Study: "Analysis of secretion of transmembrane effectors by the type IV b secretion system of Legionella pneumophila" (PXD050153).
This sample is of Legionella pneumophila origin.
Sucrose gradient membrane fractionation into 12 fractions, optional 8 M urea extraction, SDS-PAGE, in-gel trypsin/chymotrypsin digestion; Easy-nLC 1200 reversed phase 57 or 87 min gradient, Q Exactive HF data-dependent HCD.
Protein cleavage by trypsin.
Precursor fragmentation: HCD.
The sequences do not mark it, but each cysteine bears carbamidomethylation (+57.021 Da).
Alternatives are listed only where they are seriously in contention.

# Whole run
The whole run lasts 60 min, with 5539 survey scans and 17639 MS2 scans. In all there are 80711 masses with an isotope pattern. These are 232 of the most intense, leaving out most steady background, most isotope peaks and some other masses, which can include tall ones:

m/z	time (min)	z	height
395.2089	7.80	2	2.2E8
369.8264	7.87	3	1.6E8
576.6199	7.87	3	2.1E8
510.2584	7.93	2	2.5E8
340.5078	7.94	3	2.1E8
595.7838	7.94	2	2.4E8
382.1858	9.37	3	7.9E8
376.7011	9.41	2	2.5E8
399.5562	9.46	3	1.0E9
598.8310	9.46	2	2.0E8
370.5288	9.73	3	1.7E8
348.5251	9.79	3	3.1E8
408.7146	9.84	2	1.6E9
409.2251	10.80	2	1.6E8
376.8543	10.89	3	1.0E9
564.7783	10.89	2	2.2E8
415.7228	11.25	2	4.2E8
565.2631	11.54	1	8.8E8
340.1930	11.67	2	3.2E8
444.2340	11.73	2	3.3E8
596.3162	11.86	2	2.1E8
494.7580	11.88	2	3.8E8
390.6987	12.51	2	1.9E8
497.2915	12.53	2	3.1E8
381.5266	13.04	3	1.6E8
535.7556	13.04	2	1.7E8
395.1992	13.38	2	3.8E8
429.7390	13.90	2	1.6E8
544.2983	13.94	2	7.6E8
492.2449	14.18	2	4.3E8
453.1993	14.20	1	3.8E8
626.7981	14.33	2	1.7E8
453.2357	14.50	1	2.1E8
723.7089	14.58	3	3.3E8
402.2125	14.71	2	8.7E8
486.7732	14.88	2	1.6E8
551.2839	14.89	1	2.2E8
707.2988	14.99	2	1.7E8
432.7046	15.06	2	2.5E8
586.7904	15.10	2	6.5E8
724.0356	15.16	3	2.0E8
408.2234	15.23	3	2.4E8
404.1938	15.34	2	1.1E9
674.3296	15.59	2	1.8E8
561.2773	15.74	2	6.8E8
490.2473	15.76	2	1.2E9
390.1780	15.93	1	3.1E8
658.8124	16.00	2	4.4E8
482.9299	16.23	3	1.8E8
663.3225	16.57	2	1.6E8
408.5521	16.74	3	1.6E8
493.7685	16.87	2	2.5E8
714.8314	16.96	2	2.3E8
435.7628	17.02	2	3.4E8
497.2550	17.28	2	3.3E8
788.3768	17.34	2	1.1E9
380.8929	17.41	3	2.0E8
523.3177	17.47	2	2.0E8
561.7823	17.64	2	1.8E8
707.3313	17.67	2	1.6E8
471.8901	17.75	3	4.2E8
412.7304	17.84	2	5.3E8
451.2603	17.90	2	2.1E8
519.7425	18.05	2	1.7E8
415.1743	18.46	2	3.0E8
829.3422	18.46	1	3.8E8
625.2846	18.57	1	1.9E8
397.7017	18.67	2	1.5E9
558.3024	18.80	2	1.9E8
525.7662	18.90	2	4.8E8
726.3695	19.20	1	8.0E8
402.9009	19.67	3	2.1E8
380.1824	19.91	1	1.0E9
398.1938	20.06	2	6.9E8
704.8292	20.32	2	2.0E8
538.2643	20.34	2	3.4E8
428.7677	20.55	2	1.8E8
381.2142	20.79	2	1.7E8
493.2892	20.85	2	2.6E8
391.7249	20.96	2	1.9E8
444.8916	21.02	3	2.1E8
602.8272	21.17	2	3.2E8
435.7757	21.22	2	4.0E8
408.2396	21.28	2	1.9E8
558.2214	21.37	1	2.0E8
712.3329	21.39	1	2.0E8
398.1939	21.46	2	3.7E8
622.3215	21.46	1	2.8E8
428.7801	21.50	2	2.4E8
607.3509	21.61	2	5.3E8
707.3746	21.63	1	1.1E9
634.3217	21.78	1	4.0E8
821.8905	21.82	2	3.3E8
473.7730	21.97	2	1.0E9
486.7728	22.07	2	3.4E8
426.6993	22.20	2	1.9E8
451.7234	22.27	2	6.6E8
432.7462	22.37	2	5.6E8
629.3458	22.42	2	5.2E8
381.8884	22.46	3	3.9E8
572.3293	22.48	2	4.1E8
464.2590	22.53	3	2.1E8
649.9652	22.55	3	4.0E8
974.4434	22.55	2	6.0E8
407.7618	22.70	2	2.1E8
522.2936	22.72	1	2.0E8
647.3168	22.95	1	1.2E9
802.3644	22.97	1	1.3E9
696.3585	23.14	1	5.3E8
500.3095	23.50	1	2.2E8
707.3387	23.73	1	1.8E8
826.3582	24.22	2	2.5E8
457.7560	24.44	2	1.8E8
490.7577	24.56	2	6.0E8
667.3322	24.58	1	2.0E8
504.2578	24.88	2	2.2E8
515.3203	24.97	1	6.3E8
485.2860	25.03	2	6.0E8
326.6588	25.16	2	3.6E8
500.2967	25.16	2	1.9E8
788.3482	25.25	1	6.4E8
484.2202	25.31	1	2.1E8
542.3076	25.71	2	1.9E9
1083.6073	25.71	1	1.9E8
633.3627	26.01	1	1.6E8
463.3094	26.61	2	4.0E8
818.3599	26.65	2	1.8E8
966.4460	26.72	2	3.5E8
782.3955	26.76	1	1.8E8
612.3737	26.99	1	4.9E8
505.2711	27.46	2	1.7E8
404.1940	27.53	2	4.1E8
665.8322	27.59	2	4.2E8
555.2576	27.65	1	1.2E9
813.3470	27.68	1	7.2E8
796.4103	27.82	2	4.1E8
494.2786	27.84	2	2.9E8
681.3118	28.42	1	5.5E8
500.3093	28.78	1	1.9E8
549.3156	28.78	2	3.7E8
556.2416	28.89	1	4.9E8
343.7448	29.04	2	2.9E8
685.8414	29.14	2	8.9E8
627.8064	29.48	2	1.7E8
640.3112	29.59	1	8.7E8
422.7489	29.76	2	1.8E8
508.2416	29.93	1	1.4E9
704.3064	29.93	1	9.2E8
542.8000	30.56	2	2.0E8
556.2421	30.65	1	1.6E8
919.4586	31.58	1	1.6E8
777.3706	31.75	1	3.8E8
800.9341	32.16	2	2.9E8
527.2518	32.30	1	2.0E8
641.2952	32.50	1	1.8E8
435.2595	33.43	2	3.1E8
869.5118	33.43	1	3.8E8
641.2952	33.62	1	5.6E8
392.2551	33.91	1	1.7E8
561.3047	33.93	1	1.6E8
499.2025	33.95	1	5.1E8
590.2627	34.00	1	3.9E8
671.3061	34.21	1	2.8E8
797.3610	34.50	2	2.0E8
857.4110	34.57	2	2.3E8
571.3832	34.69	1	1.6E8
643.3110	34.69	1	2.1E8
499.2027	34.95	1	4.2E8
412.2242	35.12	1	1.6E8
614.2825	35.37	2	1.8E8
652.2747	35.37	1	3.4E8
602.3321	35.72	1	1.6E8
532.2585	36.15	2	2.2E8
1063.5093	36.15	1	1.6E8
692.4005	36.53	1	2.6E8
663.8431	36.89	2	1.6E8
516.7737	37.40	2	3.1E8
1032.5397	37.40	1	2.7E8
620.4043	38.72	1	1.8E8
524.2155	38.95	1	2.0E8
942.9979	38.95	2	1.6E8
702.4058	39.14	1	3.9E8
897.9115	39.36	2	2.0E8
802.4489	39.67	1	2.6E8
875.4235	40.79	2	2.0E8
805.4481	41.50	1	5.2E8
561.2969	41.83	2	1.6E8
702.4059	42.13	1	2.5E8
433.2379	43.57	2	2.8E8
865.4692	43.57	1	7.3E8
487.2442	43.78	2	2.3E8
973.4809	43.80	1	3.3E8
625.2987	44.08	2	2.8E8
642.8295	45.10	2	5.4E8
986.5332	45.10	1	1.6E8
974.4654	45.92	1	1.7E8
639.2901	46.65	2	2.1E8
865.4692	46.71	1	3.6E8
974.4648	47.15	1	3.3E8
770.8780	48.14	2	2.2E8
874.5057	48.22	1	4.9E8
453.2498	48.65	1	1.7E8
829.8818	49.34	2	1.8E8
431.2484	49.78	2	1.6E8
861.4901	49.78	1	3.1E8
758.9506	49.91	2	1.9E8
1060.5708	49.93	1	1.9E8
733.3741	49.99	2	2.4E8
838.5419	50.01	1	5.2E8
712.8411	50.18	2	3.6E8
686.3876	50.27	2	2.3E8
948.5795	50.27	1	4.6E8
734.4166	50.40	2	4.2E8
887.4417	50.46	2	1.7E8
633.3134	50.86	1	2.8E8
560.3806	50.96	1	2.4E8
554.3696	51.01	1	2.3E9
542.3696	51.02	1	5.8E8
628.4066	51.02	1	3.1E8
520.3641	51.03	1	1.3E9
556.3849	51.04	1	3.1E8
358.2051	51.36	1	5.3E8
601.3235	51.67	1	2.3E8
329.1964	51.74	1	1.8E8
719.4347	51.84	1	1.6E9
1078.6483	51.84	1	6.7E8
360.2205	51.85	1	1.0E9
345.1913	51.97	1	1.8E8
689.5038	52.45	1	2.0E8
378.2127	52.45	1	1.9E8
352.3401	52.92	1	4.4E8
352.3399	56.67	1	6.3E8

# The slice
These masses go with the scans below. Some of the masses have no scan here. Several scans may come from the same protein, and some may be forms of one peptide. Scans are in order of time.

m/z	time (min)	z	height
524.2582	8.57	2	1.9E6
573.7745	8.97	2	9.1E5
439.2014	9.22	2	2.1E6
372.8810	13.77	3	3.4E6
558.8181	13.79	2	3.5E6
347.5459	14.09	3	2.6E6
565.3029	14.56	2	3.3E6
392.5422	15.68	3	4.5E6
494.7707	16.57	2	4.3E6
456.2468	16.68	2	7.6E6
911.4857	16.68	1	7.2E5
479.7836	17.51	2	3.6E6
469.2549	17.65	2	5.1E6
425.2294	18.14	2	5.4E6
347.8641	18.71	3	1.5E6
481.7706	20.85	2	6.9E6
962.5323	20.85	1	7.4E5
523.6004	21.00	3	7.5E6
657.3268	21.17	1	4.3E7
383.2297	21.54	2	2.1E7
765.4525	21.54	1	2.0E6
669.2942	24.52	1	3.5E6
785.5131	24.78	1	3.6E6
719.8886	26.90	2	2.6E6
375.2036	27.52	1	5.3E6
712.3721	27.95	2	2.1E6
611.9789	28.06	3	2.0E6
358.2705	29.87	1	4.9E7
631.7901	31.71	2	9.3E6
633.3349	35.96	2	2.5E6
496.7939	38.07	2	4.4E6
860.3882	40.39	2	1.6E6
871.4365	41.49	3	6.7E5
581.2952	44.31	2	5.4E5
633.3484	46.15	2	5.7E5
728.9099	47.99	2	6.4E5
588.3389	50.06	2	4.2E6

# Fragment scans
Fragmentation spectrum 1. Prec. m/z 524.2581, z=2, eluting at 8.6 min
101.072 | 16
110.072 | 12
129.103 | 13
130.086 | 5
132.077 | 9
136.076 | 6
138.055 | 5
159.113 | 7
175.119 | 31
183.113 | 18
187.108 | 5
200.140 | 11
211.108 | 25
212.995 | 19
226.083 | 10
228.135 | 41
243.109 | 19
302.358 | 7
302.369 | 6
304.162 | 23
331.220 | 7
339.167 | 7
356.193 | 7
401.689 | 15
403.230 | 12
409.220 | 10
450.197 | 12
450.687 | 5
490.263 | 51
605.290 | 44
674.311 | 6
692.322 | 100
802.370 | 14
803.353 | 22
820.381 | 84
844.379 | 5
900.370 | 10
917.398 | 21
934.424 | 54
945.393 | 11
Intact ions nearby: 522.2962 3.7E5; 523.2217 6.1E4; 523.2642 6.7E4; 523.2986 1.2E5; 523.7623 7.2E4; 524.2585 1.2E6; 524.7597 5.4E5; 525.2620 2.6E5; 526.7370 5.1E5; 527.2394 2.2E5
Sequence: INQSDSVER
Match confidence: 0.99
From: Zn-dependent protease (C3928_06040, A0A2S6F2B7)
Fragment matches: 101.072 = immonium Q, 159.113 = int. SV-CO, 175.119 = y1, 187.108 = int. SV, 200.140 = a2, 211.108 = b2-NH3, 228.135 = b2, 243.109 = int. NQ, 304.162 = y2, 339.167 = b3-NH3, 356.193 = b3, 401.689 = y7-H2O++, 403.230 = y3, 490.263 = y4, 605.290 = y5, 674.311 = y6-H2O, 692.322 = y6, 802.370 = y7-H2O, 803.353 = y7-NH3, 820.381 = y7, 917.398 = y8-NH3, 934.424 = y8

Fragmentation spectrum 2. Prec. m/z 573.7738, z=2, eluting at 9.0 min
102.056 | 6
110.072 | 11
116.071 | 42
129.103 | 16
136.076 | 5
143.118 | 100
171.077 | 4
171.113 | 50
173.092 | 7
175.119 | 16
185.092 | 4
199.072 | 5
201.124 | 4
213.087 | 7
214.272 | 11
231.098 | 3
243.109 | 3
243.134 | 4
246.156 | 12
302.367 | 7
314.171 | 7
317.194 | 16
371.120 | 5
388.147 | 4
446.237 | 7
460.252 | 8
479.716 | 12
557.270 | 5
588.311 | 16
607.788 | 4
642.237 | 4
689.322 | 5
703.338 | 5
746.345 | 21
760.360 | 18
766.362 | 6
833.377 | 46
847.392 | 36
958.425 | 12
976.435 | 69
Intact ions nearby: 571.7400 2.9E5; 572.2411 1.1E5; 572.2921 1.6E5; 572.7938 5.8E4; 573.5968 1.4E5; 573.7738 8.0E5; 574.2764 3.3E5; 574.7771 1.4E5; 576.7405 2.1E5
Sequence: AVE[Methyl]SGDQEAAR
Match confidence: 0.75
Close rivals: AVESGDQE[Methyl]AAR - 0.15
The fragments leave the site open.
From: Small ribosomal subunit protein bS20 (rpsT, Q5ZS83)
Fragment matches (top candidate): 102.056 = immonium E, 143.118 = a2, 171.113 = b2, 175.119 = y1, 213.087 = int. E[Methyl]S-H2O, 231.098 = int. E[Methyl]S, 243.134 = int. VE[Methyl], 246.156 = y2, 314.171 = b3, 317.194 = y3, 388.147 = int. SGDQ, 446.237 = y4, 479.716 = y9-H2O++, 557.270 = y5-NH3, 689.322 = y6, 746.345 = y7, 833.377 = y8, 958.425 = y9-H2O, 976.435 = y9

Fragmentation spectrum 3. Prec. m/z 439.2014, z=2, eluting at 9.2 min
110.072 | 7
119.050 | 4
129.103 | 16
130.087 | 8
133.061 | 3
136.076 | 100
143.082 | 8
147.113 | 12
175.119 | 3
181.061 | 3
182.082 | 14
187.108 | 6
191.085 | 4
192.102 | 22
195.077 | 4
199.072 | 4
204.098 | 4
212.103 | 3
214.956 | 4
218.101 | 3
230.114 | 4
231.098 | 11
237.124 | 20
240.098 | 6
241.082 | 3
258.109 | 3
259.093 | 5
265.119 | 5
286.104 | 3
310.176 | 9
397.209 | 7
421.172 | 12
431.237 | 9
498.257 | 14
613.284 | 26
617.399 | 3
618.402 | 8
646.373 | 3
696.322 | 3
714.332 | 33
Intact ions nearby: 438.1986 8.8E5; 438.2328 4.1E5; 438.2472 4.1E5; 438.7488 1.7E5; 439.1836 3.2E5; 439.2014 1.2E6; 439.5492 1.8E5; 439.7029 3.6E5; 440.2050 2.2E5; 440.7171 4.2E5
Sequence: YTDTSYK
Match confidence: 0.99
From: CDP-Glycerol:Poly(Glycerophosphate) glycerophosphotransferase (Q9RDZ2)
Fragment matches: 129.103 = y1-H2O, 130.087 = y1-NH3, 136.076 = immonium Y, 147.113 = y1, 237.124 = a2, 265.119 = b2, 310.176 = y2, 397.209 = y3, 498.257 = y4, 613.284 = y5, 696.322 = y6-H2O, 714.332 = y6

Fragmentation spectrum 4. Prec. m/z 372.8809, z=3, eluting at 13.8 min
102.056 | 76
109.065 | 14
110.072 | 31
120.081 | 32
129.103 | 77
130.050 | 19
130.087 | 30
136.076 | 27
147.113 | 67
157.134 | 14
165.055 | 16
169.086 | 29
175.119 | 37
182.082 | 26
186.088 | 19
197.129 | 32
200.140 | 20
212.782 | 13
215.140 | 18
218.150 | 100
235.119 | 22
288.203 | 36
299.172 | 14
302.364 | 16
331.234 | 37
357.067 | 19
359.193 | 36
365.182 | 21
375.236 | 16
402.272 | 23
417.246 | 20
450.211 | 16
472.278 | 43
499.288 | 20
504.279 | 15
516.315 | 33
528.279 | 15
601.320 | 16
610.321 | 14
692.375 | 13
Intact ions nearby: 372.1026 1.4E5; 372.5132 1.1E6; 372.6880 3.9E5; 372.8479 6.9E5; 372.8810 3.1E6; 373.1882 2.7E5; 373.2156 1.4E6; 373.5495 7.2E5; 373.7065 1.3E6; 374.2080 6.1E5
Sequence: KTEIENAIAK
Match confidence: 0.99
From: Dot/Icm T4SS effector RavY (ravY, A0AAN5PEV5)
Fragment matches: 102.056 = immonium E, 129.103 = y1-H2O, 130.087 = y1-NH3, 147.113 = y1, 200.140 = y2-H2O, 218.150 = y2, 299.172 = int. NAI, 331.234 = y3, 359.193 = b3, 402.272 = y4, 472.278 = b4, 499.288 = y5-NH3, 516.315 = y5, 601.320 = b5

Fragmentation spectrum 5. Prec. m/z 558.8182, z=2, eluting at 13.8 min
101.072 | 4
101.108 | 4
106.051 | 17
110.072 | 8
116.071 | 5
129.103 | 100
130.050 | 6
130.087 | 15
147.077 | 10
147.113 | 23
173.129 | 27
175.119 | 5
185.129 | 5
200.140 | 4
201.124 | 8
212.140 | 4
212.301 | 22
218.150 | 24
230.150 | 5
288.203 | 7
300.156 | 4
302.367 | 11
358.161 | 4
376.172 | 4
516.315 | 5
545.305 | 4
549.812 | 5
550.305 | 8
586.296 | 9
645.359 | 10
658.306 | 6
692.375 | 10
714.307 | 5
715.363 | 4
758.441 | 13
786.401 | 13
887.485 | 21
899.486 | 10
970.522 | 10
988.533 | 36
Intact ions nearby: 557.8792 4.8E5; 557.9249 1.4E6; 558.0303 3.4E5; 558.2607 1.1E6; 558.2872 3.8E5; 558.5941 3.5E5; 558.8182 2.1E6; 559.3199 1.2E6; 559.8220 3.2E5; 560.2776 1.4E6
Same neutral mass as scan 4, at another charge and at about the same time. The peaks in common include that scan's y1, y2 and y5.
Sequence: KTEIENAIAK
Match confidence: 0.99
From: Dot/Icm T4SS effector RavY (ravY, A0AAN5PEV5)
Fragment matches: 101.108 = a1, 129.103 = y1-H2O, 130.087 = y1-NH3, 147.113 = y1, 185.129 = int. AI, 200.140 = y2-H2O, 201.124 = y2-NH3, 212.140 = b2-H2O, 218.150 = y2, 230.150 = b2, 516.315 = y5, 549.812 = p-H2O++, 550.305 = p-NH3++, 645.359 = y6, 715.363 = b6, 758.441 = y7, 786.401 = b7, 887.485 = y8, 899.486 = b8, 970.522 = b9, 988.533 = y9

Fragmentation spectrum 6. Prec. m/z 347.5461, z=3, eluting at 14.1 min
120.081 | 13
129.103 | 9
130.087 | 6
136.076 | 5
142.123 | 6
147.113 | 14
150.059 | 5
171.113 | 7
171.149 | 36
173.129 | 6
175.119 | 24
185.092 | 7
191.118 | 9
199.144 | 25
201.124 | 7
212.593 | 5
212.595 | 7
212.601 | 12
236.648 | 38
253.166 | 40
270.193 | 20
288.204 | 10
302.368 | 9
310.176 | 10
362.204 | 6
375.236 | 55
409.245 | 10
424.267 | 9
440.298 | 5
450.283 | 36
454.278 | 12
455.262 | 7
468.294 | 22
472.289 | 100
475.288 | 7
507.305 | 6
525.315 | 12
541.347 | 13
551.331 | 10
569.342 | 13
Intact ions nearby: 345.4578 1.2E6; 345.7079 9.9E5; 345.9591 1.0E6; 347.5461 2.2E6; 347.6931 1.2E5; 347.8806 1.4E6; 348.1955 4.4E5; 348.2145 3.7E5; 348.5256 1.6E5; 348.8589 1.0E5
Sequence: DLARLPVTR
Match confidence: 0.50
From: a variant or close relative of CDP-Glycerol:Poly(Glycerophosphate) glycerophosphotransferase (Q9RDZ2), if the peptide is right
Fragment matches: 175.119 = y1, 201.124 = a2, 236.648 = y4++, 270.193 = int. RL, 375.236 = y3, 454.278 = y4-H2O, 455.262 = y4-NH3, 472.289 = y4, 541.347 = a5, 551.331 = b5-H2O, 569.342 = b5

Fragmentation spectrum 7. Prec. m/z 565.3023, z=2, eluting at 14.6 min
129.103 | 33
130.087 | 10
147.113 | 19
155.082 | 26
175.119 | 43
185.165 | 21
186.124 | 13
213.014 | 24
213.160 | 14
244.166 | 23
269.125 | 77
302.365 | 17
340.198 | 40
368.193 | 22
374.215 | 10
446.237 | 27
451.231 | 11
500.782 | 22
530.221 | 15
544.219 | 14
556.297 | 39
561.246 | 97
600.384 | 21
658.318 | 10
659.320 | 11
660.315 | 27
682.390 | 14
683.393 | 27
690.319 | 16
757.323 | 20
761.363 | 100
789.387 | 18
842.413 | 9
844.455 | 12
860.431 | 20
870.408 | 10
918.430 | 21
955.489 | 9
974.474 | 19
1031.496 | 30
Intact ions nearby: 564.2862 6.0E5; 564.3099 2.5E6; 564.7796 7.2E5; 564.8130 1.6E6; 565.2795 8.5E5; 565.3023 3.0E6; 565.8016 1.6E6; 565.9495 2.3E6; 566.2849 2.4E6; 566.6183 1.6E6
Sequence: EREDLLAQR
Match confidence: 0.99
From: Dot/Icm T4SS effector RavY (ravY, A0AAN5PEV5)
Fragment matches: 175.119 = y1, 269.125 = b2-NH3, 374.215 = y3, 500.782 = y8++, 530.221 = b4, 556.297 = p-H2O++, 600.384 = y5, 844.455 = y7, 955.489 = b8

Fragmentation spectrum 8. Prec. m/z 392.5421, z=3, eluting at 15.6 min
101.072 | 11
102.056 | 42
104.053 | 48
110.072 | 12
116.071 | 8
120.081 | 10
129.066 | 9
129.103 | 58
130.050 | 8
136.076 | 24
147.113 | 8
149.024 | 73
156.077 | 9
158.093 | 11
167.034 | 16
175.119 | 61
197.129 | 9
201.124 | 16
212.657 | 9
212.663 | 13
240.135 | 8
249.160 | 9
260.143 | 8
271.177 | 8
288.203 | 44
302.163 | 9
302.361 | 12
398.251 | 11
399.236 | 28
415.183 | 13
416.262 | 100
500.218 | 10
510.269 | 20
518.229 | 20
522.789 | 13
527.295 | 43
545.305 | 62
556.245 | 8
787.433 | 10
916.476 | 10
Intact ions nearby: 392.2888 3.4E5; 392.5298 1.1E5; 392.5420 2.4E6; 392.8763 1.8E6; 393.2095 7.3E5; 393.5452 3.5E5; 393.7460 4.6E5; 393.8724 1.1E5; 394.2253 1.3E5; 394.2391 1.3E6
Sequence: MKEELEQIR
Match confidence: 0.99
From: Dot/Icm T4SS effector RavY (ravY, A0AAN5PEV5)
Fragment matches: 101.072 = immonium Q, 102.056 = immonium E, 104.053 = immonium M, 158.093 = y1-NH3, 175.119 = y1, 260.143 = b2, 271.177 = y2-NH3, 288.203 = y2, 398.251 = y3-H2O, 399.236 = y3-NH3, 416.262 = y3, 500.218 = b4-H2O, 518.229 = b4, 522.789 = y8++, 527.295 = y4-H2O, 545.305 = y4, 787.433 = y6, 916.476 = y7

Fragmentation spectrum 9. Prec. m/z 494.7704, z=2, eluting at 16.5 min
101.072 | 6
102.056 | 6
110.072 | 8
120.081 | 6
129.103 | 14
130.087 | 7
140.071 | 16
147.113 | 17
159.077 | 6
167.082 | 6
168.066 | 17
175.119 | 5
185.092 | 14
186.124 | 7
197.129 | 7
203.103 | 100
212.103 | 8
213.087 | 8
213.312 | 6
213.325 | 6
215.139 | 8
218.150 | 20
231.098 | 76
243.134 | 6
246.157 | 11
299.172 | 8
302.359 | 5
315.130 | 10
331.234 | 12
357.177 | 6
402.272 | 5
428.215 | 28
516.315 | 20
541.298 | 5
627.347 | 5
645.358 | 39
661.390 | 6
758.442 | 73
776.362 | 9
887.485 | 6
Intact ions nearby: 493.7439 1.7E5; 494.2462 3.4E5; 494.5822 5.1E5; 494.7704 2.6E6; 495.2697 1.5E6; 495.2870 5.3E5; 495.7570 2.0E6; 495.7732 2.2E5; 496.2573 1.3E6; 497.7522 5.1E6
Compared with scan 4, this peptide measures about 128.09 Da lighter. Shared peaks include scan 4's y1, y2, y3, y4 and y5. Shifted by that mass: that scan's b3 to 231.098 (b2 here).
Sequence: TEIENAIAK
Match confidence: 0.99
From: Dot/Icm T4SS effector RavY (ravY, A0AAN5PEV5)
Fragment matches: 102.056 = immonium E, 129.103 = y1-H2O, 130.087 = y1-NH3, 147.113 = y1, 203.103 = a2, 213.087 = b2-H2O, 215.139 = int. EI-CO, 218.150 = y2, 231.098 = b2, 243.134 = int. EI, 299.172 = int. NAI, 315.130 = int. ENA, 331.234 = y3, 357.177 = int. IEN, 402.272 = y4, 428.215 = int. IENA, 516.315 = y5, 627.347 = y6-H2O, 645.358 = y6, 758.442 = y7, 887.485 = y8

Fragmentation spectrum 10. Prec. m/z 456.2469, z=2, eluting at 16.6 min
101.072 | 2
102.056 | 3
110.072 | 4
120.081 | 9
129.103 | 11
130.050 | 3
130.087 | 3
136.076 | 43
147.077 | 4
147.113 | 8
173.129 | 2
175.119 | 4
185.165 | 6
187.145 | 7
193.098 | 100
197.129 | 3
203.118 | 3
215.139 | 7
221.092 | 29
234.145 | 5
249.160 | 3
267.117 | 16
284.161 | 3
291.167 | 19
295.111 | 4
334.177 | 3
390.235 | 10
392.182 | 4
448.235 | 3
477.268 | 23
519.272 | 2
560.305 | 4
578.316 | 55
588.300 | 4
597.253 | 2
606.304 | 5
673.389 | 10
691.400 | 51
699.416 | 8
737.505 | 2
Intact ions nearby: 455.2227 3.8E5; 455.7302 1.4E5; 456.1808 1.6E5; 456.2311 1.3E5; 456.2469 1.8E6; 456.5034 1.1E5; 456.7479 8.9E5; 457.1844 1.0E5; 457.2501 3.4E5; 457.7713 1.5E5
Sequence: GYLTSVGSK
Match confidence: 0.99
From: Putative Fis-like DNA-binding protein (C3928_08760, A0A2S6EYC0)
Fragment matches: 129.103 = y1-H2O, 130.087 = y1-NH3, 136.076 = immonium Y, 147.113 = y1, 187.145 = int. LT-CO, 193.098 = a2, 197.129 = int. LT-H2O, 215.139 = int. LT, 221.092 = b2, 234.145 = y2, 291.167 = y3, 334.177 = b3, 390.235 = y4, 477.268 = y5, 560.305 = y6-H2O, 578.316 = y6, 673.389 = y7-H2O, 691.400 = y7

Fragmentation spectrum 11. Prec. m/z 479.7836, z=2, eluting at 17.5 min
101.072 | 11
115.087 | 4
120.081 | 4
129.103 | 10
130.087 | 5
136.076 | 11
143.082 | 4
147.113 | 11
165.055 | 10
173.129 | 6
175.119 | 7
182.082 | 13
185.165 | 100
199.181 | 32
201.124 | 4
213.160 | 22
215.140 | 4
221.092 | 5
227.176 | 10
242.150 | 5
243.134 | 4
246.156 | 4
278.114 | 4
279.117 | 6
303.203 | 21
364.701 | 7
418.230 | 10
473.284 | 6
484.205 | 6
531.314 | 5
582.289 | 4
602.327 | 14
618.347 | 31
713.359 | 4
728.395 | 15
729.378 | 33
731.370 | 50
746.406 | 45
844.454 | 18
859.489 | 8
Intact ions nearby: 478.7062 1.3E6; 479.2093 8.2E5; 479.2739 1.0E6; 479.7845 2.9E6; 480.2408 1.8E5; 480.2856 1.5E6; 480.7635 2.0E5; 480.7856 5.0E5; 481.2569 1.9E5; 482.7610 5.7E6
Sequence: VIQSIDGVK
Match confidence: 0.99
From: Cation transporter (JBJ86_09680, A0AAN5PHP8)
Fragment matches: 101.072 = immonium Q, 129.103 = y1-H2O, 130.087 = y1-NH3, 147.113 = y1, 173.129 = int. SI-CO, 185.165 = a2, 201.124 = int. SI, 213.160 = b2, 242.150 = int. IQ, 303.203 = y3, 364.701 = y7-H2O++, 418.230 = y4, 531.314 = y5, 618.347 = y6, 728.395 = y7-H2O, 729.378 = y7-NH3, 746.406 = y7, 859.489 = y8

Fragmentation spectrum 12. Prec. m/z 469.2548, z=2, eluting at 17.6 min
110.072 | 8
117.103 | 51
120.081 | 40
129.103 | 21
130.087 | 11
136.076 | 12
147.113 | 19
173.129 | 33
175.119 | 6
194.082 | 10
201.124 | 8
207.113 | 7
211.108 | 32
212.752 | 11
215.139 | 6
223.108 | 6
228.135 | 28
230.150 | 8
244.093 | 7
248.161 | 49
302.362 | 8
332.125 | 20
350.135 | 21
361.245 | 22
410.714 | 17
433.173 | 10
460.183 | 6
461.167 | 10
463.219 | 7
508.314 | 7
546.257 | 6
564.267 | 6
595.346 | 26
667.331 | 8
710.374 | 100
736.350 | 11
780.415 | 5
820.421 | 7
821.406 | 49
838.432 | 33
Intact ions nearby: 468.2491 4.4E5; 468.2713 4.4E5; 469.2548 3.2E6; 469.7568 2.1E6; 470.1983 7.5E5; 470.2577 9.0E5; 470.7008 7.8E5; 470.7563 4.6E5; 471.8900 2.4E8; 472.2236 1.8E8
Sequence: VQDSFITK
Match confidence: 0.99
From: HlyC/CorC family transporter (JBK99_15300, A0AAN5Q2W8)
Fragment matches: 120.081 = immonium F, 129.103 = y1-H2O, 130.087 = y1-NH3, 147.113 = y1, 211.108 = b2-NH3, 215.139 = int. IT, 228.135 = b2, 230.150 = y2-H2O, 244.093 = int. QD, 248.161 = y2, 332.125 = int. DSF-H2O, 350.135 = int. DSF, 361.245 = y3, 410.714 = y7-H2O++, 463.219 = int. DSFI, 508.314 = y4, 595.346 = y5, 710.374 = y6, 820.421 = y7-H2O, 821.406 = y7-NH3, 838.432 = y7

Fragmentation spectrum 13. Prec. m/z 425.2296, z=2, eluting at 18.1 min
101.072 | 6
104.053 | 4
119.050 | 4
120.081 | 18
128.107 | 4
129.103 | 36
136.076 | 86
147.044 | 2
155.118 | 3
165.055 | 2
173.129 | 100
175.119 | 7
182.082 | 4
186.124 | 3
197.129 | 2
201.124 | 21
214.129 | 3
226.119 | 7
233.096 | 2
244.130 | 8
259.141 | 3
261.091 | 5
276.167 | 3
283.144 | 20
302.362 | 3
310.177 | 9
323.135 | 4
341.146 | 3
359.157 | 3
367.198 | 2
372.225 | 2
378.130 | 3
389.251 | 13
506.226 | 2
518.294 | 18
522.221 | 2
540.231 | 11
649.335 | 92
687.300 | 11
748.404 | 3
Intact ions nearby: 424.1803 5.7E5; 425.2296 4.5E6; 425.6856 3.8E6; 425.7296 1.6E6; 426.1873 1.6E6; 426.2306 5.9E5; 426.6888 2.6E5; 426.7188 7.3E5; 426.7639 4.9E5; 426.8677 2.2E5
Sequence: TVMELTR
Match confidence: 0.99
From: Putative Fis-like DNA-binding protein (C3928_08760, A0A2S6EYC0)
Fragment matches: 104.053 = immonium M, 173.129 = a2, 175.119 = y1, 201.124 = b2, 233.096 = int. ME-CO, 259.141 = y2-NH3, 261.091 = int. ME, 276.167 = y2, 372.225 = y3-NH3, 389.251 = y3, 518.294 = y4, 649.335 = y5, 748.404 = y6

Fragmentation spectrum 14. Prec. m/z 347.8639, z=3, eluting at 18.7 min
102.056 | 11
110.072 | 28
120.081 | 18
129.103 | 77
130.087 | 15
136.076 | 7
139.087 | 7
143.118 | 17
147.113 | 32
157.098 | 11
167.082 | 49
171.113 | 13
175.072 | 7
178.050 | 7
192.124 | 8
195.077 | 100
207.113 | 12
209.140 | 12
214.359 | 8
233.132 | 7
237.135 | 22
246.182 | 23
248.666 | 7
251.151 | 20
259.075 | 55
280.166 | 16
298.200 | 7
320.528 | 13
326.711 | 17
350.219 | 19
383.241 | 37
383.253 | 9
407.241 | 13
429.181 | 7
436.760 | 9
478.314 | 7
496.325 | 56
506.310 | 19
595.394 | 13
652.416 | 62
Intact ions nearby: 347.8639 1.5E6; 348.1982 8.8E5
Sequence: EM[Oxidation]IGVIHVK
Match confidence: 0.99
From: HlyC/CorC family transporter (JBK99_15300, A0AAN5Q2W8)
Fragment matches: 102.056 = a1, 110.072 = immonium H, 129.103 = y1-H2O, 130.087 = y1-NH3, 143.118 = int. IG-CO, 147.113 = y1, 157.098 = int. GV, 171.113 = int. IG, 192.124 = y3++, 209.140 = int. HV-CO, 237.135 = int. HV, 246.182 = y2, 248.666 = y4++, 251.151 = int. IH, 259.075 = b2-H2O, 298.200 = y5++, 326.711 = y6++, 350.219 = int. VIH, 383.241 = y3, 383.253 = y7++, 407.241 = int. GVIH, 429.181 = b4-H2O, 478.314 = y4-H2O, 496.325 = y4, 595.394 = y5, 652.416 = y6

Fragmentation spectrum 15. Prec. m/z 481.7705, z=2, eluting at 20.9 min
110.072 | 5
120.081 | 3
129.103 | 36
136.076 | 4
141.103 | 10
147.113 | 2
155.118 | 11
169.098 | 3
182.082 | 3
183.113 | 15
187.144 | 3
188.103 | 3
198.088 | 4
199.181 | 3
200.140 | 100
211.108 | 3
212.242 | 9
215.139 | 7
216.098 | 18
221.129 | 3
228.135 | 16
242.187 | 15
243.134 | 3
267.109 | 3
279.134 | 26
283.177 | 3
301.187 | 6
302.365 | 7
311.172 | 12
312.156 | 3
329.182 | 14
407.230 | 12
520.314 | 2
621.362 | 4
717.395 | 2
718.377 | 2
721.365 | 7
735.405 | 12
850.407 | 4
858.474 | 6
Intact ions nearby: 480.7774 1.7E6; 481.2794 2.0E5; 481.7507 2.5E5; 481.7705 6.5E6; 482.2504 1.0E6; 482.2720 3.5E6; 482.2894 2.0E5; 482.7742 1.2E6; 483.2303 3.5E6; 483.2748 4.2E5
Sequence: NINTLKPY
Match confidence: 0.99
From: HlyC/CorC family transporter (JBK99_15300, A0AAN5Q2W8)
Fragment matches: 136.076 = immonium Y, 182.082 = y1, 187.144 = int. TL-CO, 188.103 = int. NT-CO, 198.088 = int. NT-H2O, 200.140 = a2, 211.108 = b2-NH3, 215.139 = int. TL, 216.098 = int. NT, 228.135 = b2, 242.187 = int. LK, 279.134 = y2, 311.172 = int. INT-H2O, 329.182 = int. INT, 407.230 = y3, 520.314 = y4, 621.362 = y5, 717.395 = y6-H2O, 718.377 = y6-NH3, 735.405 = y6

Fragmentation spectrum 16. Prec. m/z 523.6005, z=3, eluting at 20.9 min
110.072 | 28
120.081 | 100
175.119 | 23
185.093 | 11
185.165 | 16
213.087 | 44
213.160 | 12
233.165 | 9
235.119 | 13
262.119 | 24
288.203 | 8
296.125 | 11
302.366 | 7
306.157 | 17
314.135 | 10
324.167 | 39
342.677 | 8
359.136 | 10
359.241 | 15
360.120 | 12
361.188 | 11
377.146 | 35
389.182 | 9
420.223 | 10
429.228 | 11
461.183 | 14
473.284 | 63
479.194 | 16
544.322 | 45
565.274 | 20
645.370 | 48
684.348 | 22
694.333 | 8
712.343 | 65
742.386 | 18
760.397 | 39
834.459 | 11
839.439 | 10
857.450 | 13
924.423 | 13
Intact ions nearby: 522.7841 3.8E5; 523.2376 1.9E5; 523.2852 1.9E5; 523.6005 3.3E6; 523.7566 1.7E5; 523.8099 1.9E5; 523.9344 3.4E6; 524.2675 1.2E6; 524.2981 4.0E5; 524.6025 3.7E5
Sequence: SVHPSGFPDTANAIR
Match confidence: 0.99
From: CDP-Glycerol:Poly(Glycerophosphate) glycerophosphotransferase (Q9RDZ2)
Fragment matches: 110.072 = immonium H, 120.081 = immonium F, 175.119 = y1, 185.093 = int. PS, 213.087 = int. PD, 235.119 = int. HP, 288.203 = y2, 296.125 = int. PDT-H2O, 306.157 = b3-H2O, 314.135 = int. PDT, 324.167 = b3, 359.241 = y3, 389.182 = int. PSGF, 420.223 = y8-H2O++, 429.228 = y8++, 473.284 = y4, 544.322 = y5, 565.274 = b6, 645.370 = y6, 684.348 = a7, 694.333 = b7-H2O, 712.343 = b7, 742.386 = y7-H2O, 760.397 = y7, 839.439 = y8-H2O, 857.450 = y8, 924.423 = b9

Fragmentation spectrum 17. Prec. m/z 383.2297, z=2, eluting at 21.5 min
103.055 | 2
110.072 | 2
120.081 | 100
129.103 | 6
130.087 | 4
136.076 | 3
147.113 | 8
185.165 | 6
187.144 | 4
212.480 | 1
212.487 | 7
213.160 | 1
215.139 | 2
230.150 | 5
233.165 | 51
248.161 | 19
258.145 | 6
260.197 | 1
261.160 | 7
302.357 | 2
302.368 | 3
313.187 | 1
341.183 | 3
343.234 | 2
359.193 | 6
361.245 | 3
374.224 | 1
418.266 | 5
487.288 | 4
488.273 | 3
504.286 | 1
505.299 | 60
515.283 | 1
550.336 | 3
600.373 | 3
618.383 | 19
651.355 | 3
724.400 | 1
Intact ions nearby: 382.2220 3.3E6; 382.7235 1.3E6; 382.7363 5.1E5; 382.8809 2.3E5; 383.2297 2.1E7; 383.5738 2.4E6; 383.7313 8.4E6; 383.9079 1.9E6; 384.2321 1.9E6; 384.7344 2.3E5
Sequence: FLSGLTK
Match confidence: 0.99
From: DoxX family protein (JBJ86_09070, A0A131N572)
Fragment matches: 120.081 = immonium F, 129.103 = y1-H2O, 130.087 = y1-NH3, 147.113 = y1, 187.144 = int. LT-CO, 215.139 = int. LT, 230.150 = y2-H2O, 233.165 = a2, 248.161 = y2, 258.145 = int. LSG, 261.160 = b2, 343.234 = y3-H2O, 359.193 = int. SGLT, 361.245 = y3, 374.224 = p-H2O++, 418.266 = y4, 487.288 = y5-H2O, 488.273 = y5-NH3, 505.299 = y5, 600.373 = y6-H2O, 618.383 = y6

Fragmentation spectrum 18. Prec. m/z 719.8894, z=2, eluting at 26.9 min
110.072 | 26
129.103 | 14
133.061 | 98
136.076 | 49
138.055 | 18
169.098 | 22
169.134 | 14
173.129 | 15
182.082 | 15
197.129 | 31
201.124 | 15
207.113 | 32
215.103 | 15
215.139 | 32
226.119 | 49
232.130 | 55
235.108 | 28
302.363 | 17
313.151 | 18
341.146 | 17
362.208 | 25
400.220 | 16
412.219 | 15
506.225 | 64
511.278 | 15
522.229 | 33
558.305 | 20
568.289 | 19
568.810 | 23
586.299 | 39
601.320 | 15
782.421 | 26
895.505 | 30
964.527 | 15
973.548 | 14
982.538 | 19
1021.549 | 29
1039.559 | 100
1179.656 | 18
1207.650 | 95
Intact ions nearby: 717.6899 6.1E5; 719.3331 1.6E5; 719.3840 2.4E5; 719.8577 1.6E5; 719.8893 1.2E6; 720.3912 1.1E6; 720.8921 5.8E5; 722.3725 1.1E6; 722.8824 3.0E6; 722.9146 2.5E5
Sequence: AYITHPVLSGPAVN
Match confidence: 0.99
From: Ribose-phosphate pyrophosphokinase (prsA, A0A128SSR2)
Fragment matches: 110.072 = immonium H, 133.061 = y1, 136.076 = immonium Y, 169.098 = int. PA, 169.134 = int. PV-CO, 173.129 = int. LS-CO, 197.129 = int. PV, 201.124 = int. LS, 207.113 = a2, 215.103 = y2-NH3, 215.139 = int. IT, 226.119 = int. GPA, 232.130 = y2, 235.108 = b2, 313.151 = int. SGPA, 400.220 = y4, 511.278 = b10-H2O++, 558.305 = a5, 568.289 = b5-H2O, 568.810 = b11++, 586.299 = b5, 782.421 = b7, 895.505 = b8, 964.527 = b9-H2O, 982.538 = b9, 1021.549 = b10-H2O, 1039.559 = b10, 1179.656 = a12, 1207.650 = b12

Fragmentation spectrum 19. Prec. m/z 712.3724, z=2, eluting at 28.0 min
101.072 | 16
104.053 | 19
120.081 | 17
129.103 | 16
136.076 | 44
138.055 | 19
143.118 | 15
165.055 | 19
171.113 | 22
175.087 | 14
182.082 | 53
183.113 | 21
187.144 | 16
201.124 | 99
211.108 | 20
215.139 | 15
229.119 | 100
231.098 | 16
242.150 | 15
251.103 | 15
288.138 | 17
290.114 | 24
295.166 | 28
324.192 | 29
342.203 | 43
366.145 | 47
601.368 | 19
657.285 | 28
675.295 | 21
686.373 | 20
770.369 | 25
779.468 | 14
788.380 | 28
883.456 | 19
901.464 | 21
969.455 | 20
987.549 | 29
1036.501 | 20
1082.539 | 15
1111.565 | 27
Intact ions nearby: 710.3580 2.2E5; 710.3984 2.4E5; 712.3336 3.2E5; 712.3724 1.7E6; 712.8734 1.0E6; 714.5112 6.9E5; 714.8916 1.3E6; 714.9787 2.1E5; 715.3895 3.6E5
Sequence: EVILSKDENTLY
Match confidence: 0.90
From: MFS transporter (O6C86_13200, A0AAP3HFQ5)
Fragment matches: 136.076 = immonium Y, 182.082 = y1, 187.144 = int. TL-CO, 201.124 = a2, 211.108 = b2-H2O, 215.139 = int. TL, 229.119 = b2, 295.166 = y2, 324.192 = b3-H2O, 342.203 = b3, 969.455 = y8, 1082.539 = y9, 1111.565 = b10-H2O

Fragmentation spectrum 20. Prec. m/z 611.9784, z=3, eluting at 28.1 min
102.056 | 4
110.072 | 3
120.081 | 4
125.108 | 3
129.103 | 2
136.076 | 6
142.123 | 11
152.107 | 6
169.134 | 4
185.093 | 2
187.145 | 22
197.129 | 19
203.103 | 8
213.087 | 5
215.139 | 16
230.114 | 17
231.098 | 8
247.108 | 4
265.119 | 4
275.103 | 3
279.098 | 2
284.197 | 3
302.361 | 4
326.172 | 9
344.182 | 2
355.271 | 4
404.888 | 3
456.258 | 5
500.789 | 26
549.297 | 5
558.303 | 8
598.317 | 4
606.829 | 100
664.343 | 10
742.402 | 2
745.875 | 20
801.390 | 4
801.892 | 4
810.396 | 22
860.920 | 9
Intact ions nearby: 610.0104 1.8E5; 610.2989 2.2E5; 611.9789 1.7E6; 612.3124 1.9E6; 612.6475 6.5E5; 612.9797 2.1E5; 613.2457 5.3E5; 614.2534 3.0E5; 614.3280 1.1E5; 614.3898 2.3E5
Sequence: LTEYDPDLQFRPSRP
Match confidence: 0.99
From: Dot/Icm T4SS effector RavY (ravY, A0AAN5PEV5)
Fragment matches: 102.056 = immonium E, 120.081 = immonium F, 136.076 = immonium Y, 185.093 = int. PS, 187.145 = a2, 197.129 = b2-H2O, 203.103 = int. TE-CO, 213.087 = int. DP, 215.139 = b2, 231.098 = int. TE, 279.098 = int. YD, 326.172 = b3-H2O, 344.182 = b3, 456.258 = y4, 500.789 = y8++, 549.297 = y9-H2O++, 558.303 = y9++, 598.317 = y10-NH3++, 606.829 = y10++, 664.343 = y11++, 742.402 = y6-NH3, 745.875 = y12++, 801.390 = y13-H2O++, 801.892 = y13-H2O++ iso1, 810.396 = y13++, 860.920 = y14++

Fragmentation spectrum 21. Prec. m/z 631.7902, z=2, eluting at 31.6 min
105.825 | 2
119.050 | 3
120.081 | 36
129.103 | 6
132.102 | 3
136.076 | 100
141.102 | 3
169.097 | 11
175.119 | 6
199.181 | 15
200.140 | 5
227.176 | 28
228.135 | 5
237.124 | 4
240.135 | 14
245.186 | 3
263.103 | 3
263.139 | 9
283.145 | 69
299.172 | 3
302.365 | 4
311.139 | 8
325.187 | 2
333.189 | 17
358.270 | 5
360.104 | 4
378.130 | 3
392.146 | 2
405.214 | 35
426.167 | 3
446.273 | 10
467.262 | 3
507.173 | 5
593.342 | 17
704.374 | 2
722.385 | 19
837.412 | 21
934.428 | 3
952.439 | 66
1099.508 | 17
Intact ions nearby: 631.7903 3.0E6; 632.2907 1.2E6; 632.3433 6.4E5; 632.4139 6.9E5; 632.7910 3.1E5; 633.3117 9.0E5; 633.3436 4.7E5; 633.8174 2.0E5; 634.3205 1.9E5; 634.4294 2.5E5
Sequence: YFDDEFIGTR
Match confidence: 0.99
From: Putative Fis-like DNA-binding protein (C3928_08760, A0A2S6EYC0)
Fragment matches: 120.081 = immonium F, 136.076 = immonium Y, 175.119 = y1, 263.103 = int. FD, 283.145 = a2, 311.139 = b2, 333.189 = y3, 360.104 = int. DDE, 378.130 = int. FDD, 392.146 = int. DEF, 426.167 = b3, 446.273 = y4, 507.173 = int. FDDE, 593.342 = y5, 704.374 = y6-H2O, 722.385 = y6, 837.412 = y7, 934.428 = y8-H2O, 952.439 = y8, 1099.508 = y9

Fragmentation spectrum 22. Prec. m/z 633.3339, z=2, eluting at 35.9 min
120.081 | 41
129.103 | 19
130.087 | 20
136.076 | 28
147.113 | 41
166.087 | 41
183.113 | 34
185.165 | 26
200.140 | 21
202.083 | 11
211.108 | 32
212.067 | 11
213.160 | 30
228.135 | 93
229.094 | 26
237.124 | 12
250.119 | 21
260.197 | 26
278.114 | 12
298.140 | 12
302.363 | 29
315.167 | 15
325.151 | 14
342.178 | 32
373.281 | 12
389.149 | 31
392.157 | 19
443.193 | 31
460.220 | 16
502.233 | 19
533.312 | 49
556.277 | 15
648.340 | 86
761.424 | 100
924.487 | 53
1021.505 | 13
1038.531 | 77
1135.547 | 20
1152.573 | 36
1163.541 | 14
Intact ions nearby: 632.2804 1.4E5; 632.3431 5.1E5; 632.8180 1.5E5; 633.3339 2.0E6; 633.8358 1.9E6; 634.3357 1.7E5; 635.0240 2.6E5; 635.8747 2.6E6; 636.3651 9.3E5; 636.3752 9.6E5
Sequence: INNYIDCLIK
Match confidence: 0.99
From: CDP-Glycerol:Poly(Glycerophosphate) glycerophosphotransferase (Q9RDZ2)
Fragment matches: 129.103 = y1-H2O, 130.087 = y1-NH3, 136.076 = immonium Y, 147.113 = y1, 200.140 = a2, 211.108 = b2-NH3, 228.135 = b2, 229.094 = int. NN, 250.119 = int. NY-CO, 260.197 = y2, 278.114 = int. NY, 325.151 = b3-NH3, 342.178 = b3, 373.281 = y3, 389.149 = int. IDC, 392.157 = int. NNY, 502.233 = int. IDCL, 533.312 = y4, 648.340 = y5, 761.424 = y6, 924.487 = y7, 1021.505 = y8-NH3, 1038.531 = y8, 1135.547 = y9-NH3, 1152.573 = y9

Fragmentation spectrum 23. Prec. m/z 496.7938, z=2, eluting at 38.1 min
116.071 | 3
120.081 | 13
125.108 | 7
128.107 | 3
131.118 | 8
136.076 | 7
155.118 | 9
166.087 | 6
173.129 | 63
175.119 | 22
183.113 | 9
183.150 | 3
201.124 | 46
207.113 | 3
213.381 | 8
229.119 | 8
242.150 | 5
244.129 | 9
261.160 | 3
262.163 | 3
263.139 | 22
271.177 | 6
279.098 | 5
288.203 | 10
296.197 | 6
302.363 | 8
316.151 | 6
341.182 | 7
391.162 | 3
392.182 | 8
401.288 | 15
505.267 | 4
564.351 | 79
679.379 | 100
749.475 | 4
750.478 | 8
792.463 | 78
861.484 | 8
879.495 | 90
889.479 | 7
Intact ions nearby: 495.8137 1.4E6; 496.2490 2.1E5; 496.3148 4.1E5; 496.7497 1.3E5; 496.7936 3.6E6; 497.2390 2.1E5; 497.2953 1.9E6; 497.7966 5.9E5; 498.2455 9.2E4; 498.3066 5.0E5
Sequence: LSIDYLIR
Match confidence: 0.99
From: DoxX family protein (JBJ86_09070, A0A131N572)
Fragment matches: 136.076 = immonium Y, 173.129 = a2, 175.119 = y1, 183.113 = b2-H2O, 201.124 = b2, 229.119 = int. ID, 271.177 = y2-NH3, 279.098 = int. DY, 288.203 = y2, 296.197 = b3-H2O, 316.151 = int. SID, 392.182 = int. IDY, 401.288 = y3, 505.267 = int. IDYL, 564.351 = y4, 679.379 = y5, 792.463 = y6, 861.484 = y7-H2O, 879.495 = y7

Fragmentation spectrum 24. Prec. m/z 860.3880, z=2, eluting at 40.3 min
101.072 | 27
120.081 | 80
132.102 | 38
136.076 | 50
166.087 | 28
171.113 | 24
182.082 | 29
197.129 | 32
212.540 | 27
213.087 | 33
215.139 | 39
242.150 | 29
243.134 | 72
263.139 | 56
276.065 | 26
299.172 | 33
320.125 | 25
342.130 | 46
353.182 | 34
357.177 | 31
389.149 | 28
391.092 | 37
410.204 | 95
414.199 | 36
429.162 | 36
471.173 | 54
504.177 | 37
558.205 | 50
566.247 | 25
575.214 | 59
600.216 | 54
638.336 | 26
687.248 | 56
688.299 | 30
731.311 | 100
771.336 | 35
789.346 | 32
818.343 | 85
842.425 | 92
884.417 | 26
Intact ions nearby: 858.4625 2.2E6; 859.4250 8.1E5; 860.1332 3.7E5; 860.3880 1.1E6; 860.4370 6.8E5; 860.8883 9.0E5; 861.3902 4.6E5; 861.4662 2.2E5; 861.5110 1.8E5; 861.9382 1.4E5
Sequence: ALDCDITLSPDEEEL
Match confidence: 0.90
From: HlyC/CorC family transporter (JBK99_15300, A0AAN5Q2W8)
Fragment matches: 132.102 = y1, 243.134 = y2-H2O, 342.130 = int. PDE, 389.149 = int. LDC, 391.092 = int. DCD, 429.162 = int. SPDE, 471.173 = int. PDEE, 504.177 = int. LDCD, 575.214 = b5, 600.216 = int. PDEEE, 688.299 = b6, 731.311 = y6, 771.336 = b7-H2O, 789.346 = b7, 818.343 = y7, 884.417 = b8-H2O

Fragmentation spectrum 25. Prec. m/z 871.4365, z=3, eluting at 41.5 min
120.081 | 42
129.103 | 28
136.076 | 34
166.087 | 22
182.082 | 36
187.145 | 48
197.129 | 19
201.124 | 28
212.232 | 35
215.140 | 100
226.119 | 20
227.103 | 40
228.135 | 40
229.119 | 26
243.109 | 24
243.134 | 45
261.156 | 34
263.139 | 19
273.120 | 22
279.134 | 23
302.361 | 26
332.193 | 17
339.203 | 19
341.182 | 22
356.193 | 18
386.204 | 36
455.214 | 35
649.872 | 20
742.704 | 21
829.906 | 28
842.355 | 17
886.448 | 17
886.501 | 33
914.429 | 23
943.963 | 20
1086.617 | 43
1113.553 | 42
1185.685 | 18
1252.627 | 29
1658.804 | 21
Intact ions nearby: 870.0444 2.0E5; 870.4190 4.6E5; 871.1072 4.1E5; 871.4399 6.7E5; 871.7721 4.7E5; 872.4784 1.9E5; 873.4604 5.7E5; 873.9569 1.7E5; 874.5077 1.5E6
Sequence: LTGNPEIDLPILQHEVSYTDDNK selected as M+1
Match confidence: 0.85
Close rivals: LTGDPEIDLPILQHEVSYTDDNK - 0.05
The fragments do not clearly separate these candidates.
Fragment matches (top candidate): 129.103 = y1-H2O, 136.076 = immonium Y, 187.145 = a2, 197.129 = b2-H2O, 215.140 = b2, 261.156 = y2, 273.120 = int. TGN, 386.204 = b4, 455.214 = int. PEID, 829.906 = y14++, 842.355 = y7, 886.448 = y15++, 943.963 = y16++, 1113.553 = y19++, 1658.804 = y14

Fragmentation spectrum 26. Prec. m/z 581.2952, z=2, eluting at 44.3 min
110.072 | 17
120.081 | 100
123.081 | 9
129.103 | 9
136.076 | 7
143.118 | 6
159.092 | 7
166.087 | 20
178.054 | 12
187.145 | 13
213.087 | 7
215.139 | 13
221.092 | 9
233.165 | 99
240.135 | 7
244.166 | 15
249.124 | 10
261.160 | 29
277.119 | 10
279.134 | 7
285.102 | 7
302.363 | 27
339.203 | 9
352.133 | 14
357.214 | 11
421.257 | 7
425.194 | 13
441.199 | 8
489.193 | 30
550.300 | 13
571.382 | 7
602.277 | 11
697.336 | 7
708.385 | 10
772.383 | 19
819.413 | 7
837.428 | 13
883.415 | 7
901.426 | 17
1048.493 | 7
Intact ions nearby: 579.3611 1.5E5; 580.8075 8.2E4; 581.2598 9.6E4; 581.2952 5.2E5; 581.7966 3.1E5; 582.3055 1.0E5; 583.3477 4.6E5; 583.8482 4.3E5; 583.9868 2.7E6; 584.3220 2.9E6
Sequence: LFEGIIHM[Oxidation]W
Match confidence: 0.90
Close rivals: LFEGIIHMW[Oxidation] - 0.10
The fragments leave the site open.
From: Dot/Icm T4SS effector RavY (ravY, A0AAN5PEV5)
Fragment matches (top candidate): 110.072 = immonium H, 120.081 = immonium F, 159.092 = immonium W, 233.165 = a2, 249.124 = int. FE-CO, 261.160 = b2, 277.119 = int. FE, 285.102 = int. HM[Oxidation], 352.133 = y2, 421.257 = int. GIIH, 425.194 = y3-CH4SO, 489.193 = y3, 602.277 = y4, 708.385 = y6-CH4SO, 772.383 = y6, 837.428 = y7-CH4SO, 883.415 = y7-H2O, 901.426 = y7, 1048.493 = y8

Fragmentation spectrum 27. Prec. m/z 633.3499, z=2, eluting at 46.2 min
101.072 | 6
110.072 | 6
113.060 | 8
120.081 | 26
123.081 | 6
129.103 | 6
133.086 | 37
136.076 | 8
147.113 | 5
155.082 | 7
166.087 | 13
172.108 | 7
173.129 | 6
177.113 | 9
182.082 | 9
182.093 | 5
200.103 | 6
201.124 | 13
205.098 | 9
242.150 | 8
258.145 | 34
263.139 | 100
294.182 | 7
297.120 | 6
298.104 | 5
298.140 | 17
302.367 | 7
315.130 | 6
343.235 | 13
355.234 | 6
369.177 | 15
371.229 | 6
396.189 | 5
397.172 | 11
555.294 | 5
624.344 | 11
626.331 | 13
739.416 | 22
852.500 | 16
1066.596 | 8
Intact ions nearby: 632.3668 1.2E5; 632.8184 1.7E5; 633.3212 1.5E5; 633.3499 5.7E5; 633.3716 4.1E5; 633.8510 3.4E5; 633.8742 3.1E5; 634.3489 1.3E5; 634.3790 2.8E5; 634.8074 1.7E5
Sequence: QADVIIANFFK
Match confidence: 0.99
From: DUF5638 domain-containing protein (NCTC12000_02419, A0A378K6T7)
Fragment matches: 101.072 = a1, 120.081 = immonium F, 129.103 = y1-H2O, 147.113 = y1, 172.108 = a2, 182.093 = b2-H2O, 200.103 = b2, 294.182 = y2, 297.120 = b3-H2O, 298.104 = b3-NH3, 315.130 = b3, 396.189 = b4-H2O, 397.172 = b4-NH3, 555.294 = y4, 624.344 = p-H2O++, 626.331 = y5, 739.416 = y6, 852.500 = y7, 1066.596 = y9

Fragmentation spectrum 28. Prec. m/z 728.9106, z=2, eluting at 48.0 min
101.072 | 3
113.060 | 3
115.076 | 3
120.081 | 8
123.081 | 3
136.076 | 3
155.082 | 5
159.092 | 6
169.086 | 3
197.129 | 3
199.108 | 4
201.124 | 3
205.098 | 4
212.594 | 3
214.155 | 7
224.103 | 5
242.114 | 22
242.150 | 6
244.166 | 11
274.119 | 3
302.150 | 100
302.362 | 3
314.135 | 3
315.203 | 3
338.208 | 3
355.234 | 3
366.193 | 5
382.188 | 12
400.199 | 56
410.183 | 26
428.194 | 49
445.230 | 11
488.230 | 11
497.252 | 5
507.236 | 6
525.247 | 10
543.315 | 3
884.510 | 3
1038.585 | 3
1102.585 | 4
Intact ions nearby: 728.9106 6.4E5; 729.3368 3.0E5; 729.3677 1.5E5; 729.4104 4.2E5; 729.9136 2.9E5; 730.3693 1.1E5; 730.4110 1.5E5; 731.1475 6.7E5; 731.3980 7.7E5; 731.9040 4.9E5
Sequence: QLIAM[Oxidation]DLLDLAPK
Match confidence: 0.90
From: CDP-Glycerol:Poly(Glycerophosphate) glycerophosphotransferase (Q9RDZ2)
Fragment matches: 101.072 = a1, 214.155 = a2, 242.150 = b2, 244.166 = y2, 315.203 = y3, 338.208 = b3-NH3, 355.234 = b3, 543.315 = y5, 884.510 = y8, 1038.585 = y10-CH4SO, 1102.585 = y10

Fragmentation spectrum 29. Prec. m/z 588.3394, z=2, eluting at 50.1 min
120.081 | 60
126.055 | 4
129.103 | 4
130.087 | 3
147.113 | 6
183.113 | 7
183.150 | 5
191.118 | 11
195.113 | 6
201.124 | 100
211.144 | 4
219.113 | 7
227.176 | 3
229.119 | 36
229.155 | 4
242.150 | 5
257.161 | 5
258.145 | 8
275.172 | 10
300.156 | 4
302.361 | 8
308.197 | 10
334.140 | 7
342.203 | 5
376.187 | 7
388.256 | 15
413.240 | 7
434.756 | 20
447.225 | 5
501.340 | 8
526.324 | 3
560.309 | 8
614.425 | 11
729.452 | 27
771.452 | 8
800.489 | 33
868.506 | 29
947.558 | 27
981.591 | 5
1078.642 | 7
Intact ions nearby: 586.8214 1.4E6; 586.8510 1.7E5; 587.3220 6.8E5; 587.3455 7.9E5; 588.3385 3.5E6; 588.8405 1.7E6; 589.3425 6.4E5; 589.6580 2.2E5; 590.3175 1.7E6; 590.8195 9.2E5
Sequence: DLFADLLLQK
Match confidence: 0.99
From: HlyC/CorC family transporter (JBK99_15300, A0AAN5Q2W8)
Fragment matches: 120.081 = immonium F, 129.103 = y1-H2O, 130.087 = y1-NH3, 147.113 = y1, 191.118 = int. FA-CO, 201.124 = a2, 219.113 = int. FA, 227.176 = int. LL, 229.119 = b2, 242.150 = int. LQ, 257.161 = y2-H2O, 258.145 = y2-NH3, 275.172 = y2, 300.156 = int. ADL, 334.140 = int. FAD, 342.203 = int. DLL, 376.187 = b3, 388.256 = y3, 413.240 = int. ADLL, 447.225 = b4, 501.340 = y4, 614.425 = y5, 729.452 = y6, 800.489 = y7, 947.558 = y8

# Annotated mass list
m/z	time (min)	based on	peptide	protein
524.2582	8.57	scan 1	INQSDSVER	Zn-dependent protease (A0A2S6F2B7)
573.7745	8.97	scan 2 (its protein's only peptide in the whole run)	AVE[Methyl]SGDQEAAR (site uncertain)	rpsT (rests on one peptide)
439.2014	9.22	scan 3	YTDTSYK	CDP-Glycerol:Poly(Glycerophosphate) glycerophosphotransferase (Q9RDZ2)
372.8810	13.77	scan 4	KTEIENAIAK	ravY
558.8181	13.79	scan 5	KTEIENAIAK	ravY
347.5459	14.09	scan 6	DLARLPVTR (uncertain)	a variant or close relative of CDP-Glycerol:Poly(Glycerophosphate) glycerophosphotransferase (Q9RDZ2), if the peptide is right
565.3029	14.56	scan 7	EREDLLAQR	ravY
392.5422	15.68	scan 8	MKEELEQIR	ravY
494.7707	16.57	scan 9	TEIENAIAK	ravY
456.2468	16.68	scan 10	GYLTSVGSK	Putative Fis-like DNA-binding protein (A0A2S6EYC0)
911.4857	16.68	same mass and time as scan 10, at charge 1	GYLTSVGSK	Putative Fis-like DNA-binding protein (A0A2S6EYC0)
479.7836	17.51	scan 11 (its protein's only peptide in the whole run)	VIQSIDGVK	Cation transporter (A0AAN5PHP8) (rests on one peptide)
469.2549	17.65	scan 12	VQDSFITK	HlyC/CorC family transporter (A0AAN5Q2W8)
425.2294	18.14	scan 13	TVMELTR	Putative Fis-like DNA-binding protein (A0A2S6EYC0)
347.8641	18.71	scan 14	EM[Oxidation]IGVIHVK	HlyC/CorC family transporter (A0AAN5Q2W8)
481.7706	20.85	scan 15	NINTLKPY	HlyC/CorC family transporter (A0AAN5Q2W8)
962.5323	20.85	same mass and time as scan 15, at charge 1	NINTLKPY	HlyC/CorC family transporter (A0AAN5Q2W8)
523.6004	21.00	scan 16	SVHPSGFPDTANAIR	CDP-Glycerol:Poly(Glycerophosphate) glycerophosphotransferase (Q9RDZ2)
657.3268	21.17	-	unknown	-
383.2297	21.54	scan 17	FLSGLTK	DoxX family protein (A0A131N572)
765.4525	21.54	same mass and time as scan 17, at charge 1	FLSGLTK	DoxX family protein (A0A131N572)
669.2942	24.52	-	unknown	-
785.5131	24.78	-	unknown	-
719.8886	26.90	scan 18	AYITHPVLSGPAVN	prsA
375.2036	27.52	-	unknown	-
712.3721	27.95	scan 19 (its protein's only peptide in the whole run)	EVILSKDENTLY	MFS transporter (A0AAP3HFQ5) (rests on one peptide)
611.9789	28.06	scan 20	LTEYDPDLQFRPSRP	ravY
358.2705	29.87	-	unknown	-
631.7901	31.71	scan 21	YFDDEFIGTR	Putative Fis-like DNA-binding protein (A0A2S6EYC0)
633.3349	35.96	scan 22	INNYIDCLIK	CDP-Glycerol:Poly(Glycerophosphate) glycerophosphotransferase (Q9RDZ2)
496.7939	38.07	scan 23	LSIDYLIR	DoxX family protein (A0A131N572)
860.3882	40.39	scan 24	ALDCDITLSPDEEEL	HlyC/CorC family transporter (A0AAN5Q2W8)
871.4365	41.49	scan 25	LTGNPEIDLPILQHEVSYTDDNK selected as M+1	-
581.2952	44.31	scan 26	LFEGIIHM[Oxidation]W (site uncertain)	ravY
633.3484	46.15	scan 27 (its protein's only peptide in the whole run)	QADVIIANFFK	DUF5638 domain-containing protein (A0A378K6T7) (rests on one peptide)
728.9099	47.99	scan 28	QLIAM[Oxidation]DLLDLAPK	CDP-Glycerol:Poly(Glycerophosphate) glycerophosphotransferase (Q9RDZ2)
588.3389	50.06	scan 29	DLFADLLLQK	HlyC/CorC family transporter (A0AAN5Q2W8)

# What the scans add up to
- Scans 3, 16, 22 and 28: 4 peptides of CDP-Glycerol:Poly(Glycerophosphate) glycerophosphotransferase (Q9RDZ2). These scans cover residues 148-154, 252-264, 376-390 and 496-505 of its 505 residues. Scan 6 may belong here too.
- Scans 4, 5, 7, 8, 9, 20 and 26: 6 peptides of Dot/Icm T4SS effector RavY (ravY, A0AAN5PEV5). These scans cover residues 13-40, 182-190 and 234-248 of its 248 residues.
- Scans 10, 13 and 21: 3 peptides of Putative Fis-like DNA-binding protein (C3928_08760, A0A2S6EYC0). These scans cover residues 25-33, 54-60 and 84-93 of its 95 residues.
- Scans 12, 14, 15, 24 and 29: 5 peptides of HlyC/CorC family transporter (JBK99_15300, A0AAN5Q2W8). These scans cover residues 261-287, 374-388 and 421-428 of its 439 residues.
- Scans 17 and 23: 2 peptides of DoxX family protein (JBJ86_09070, A0A131N572). These scans cover residues 36-42 and 139-146 of its 154 residues.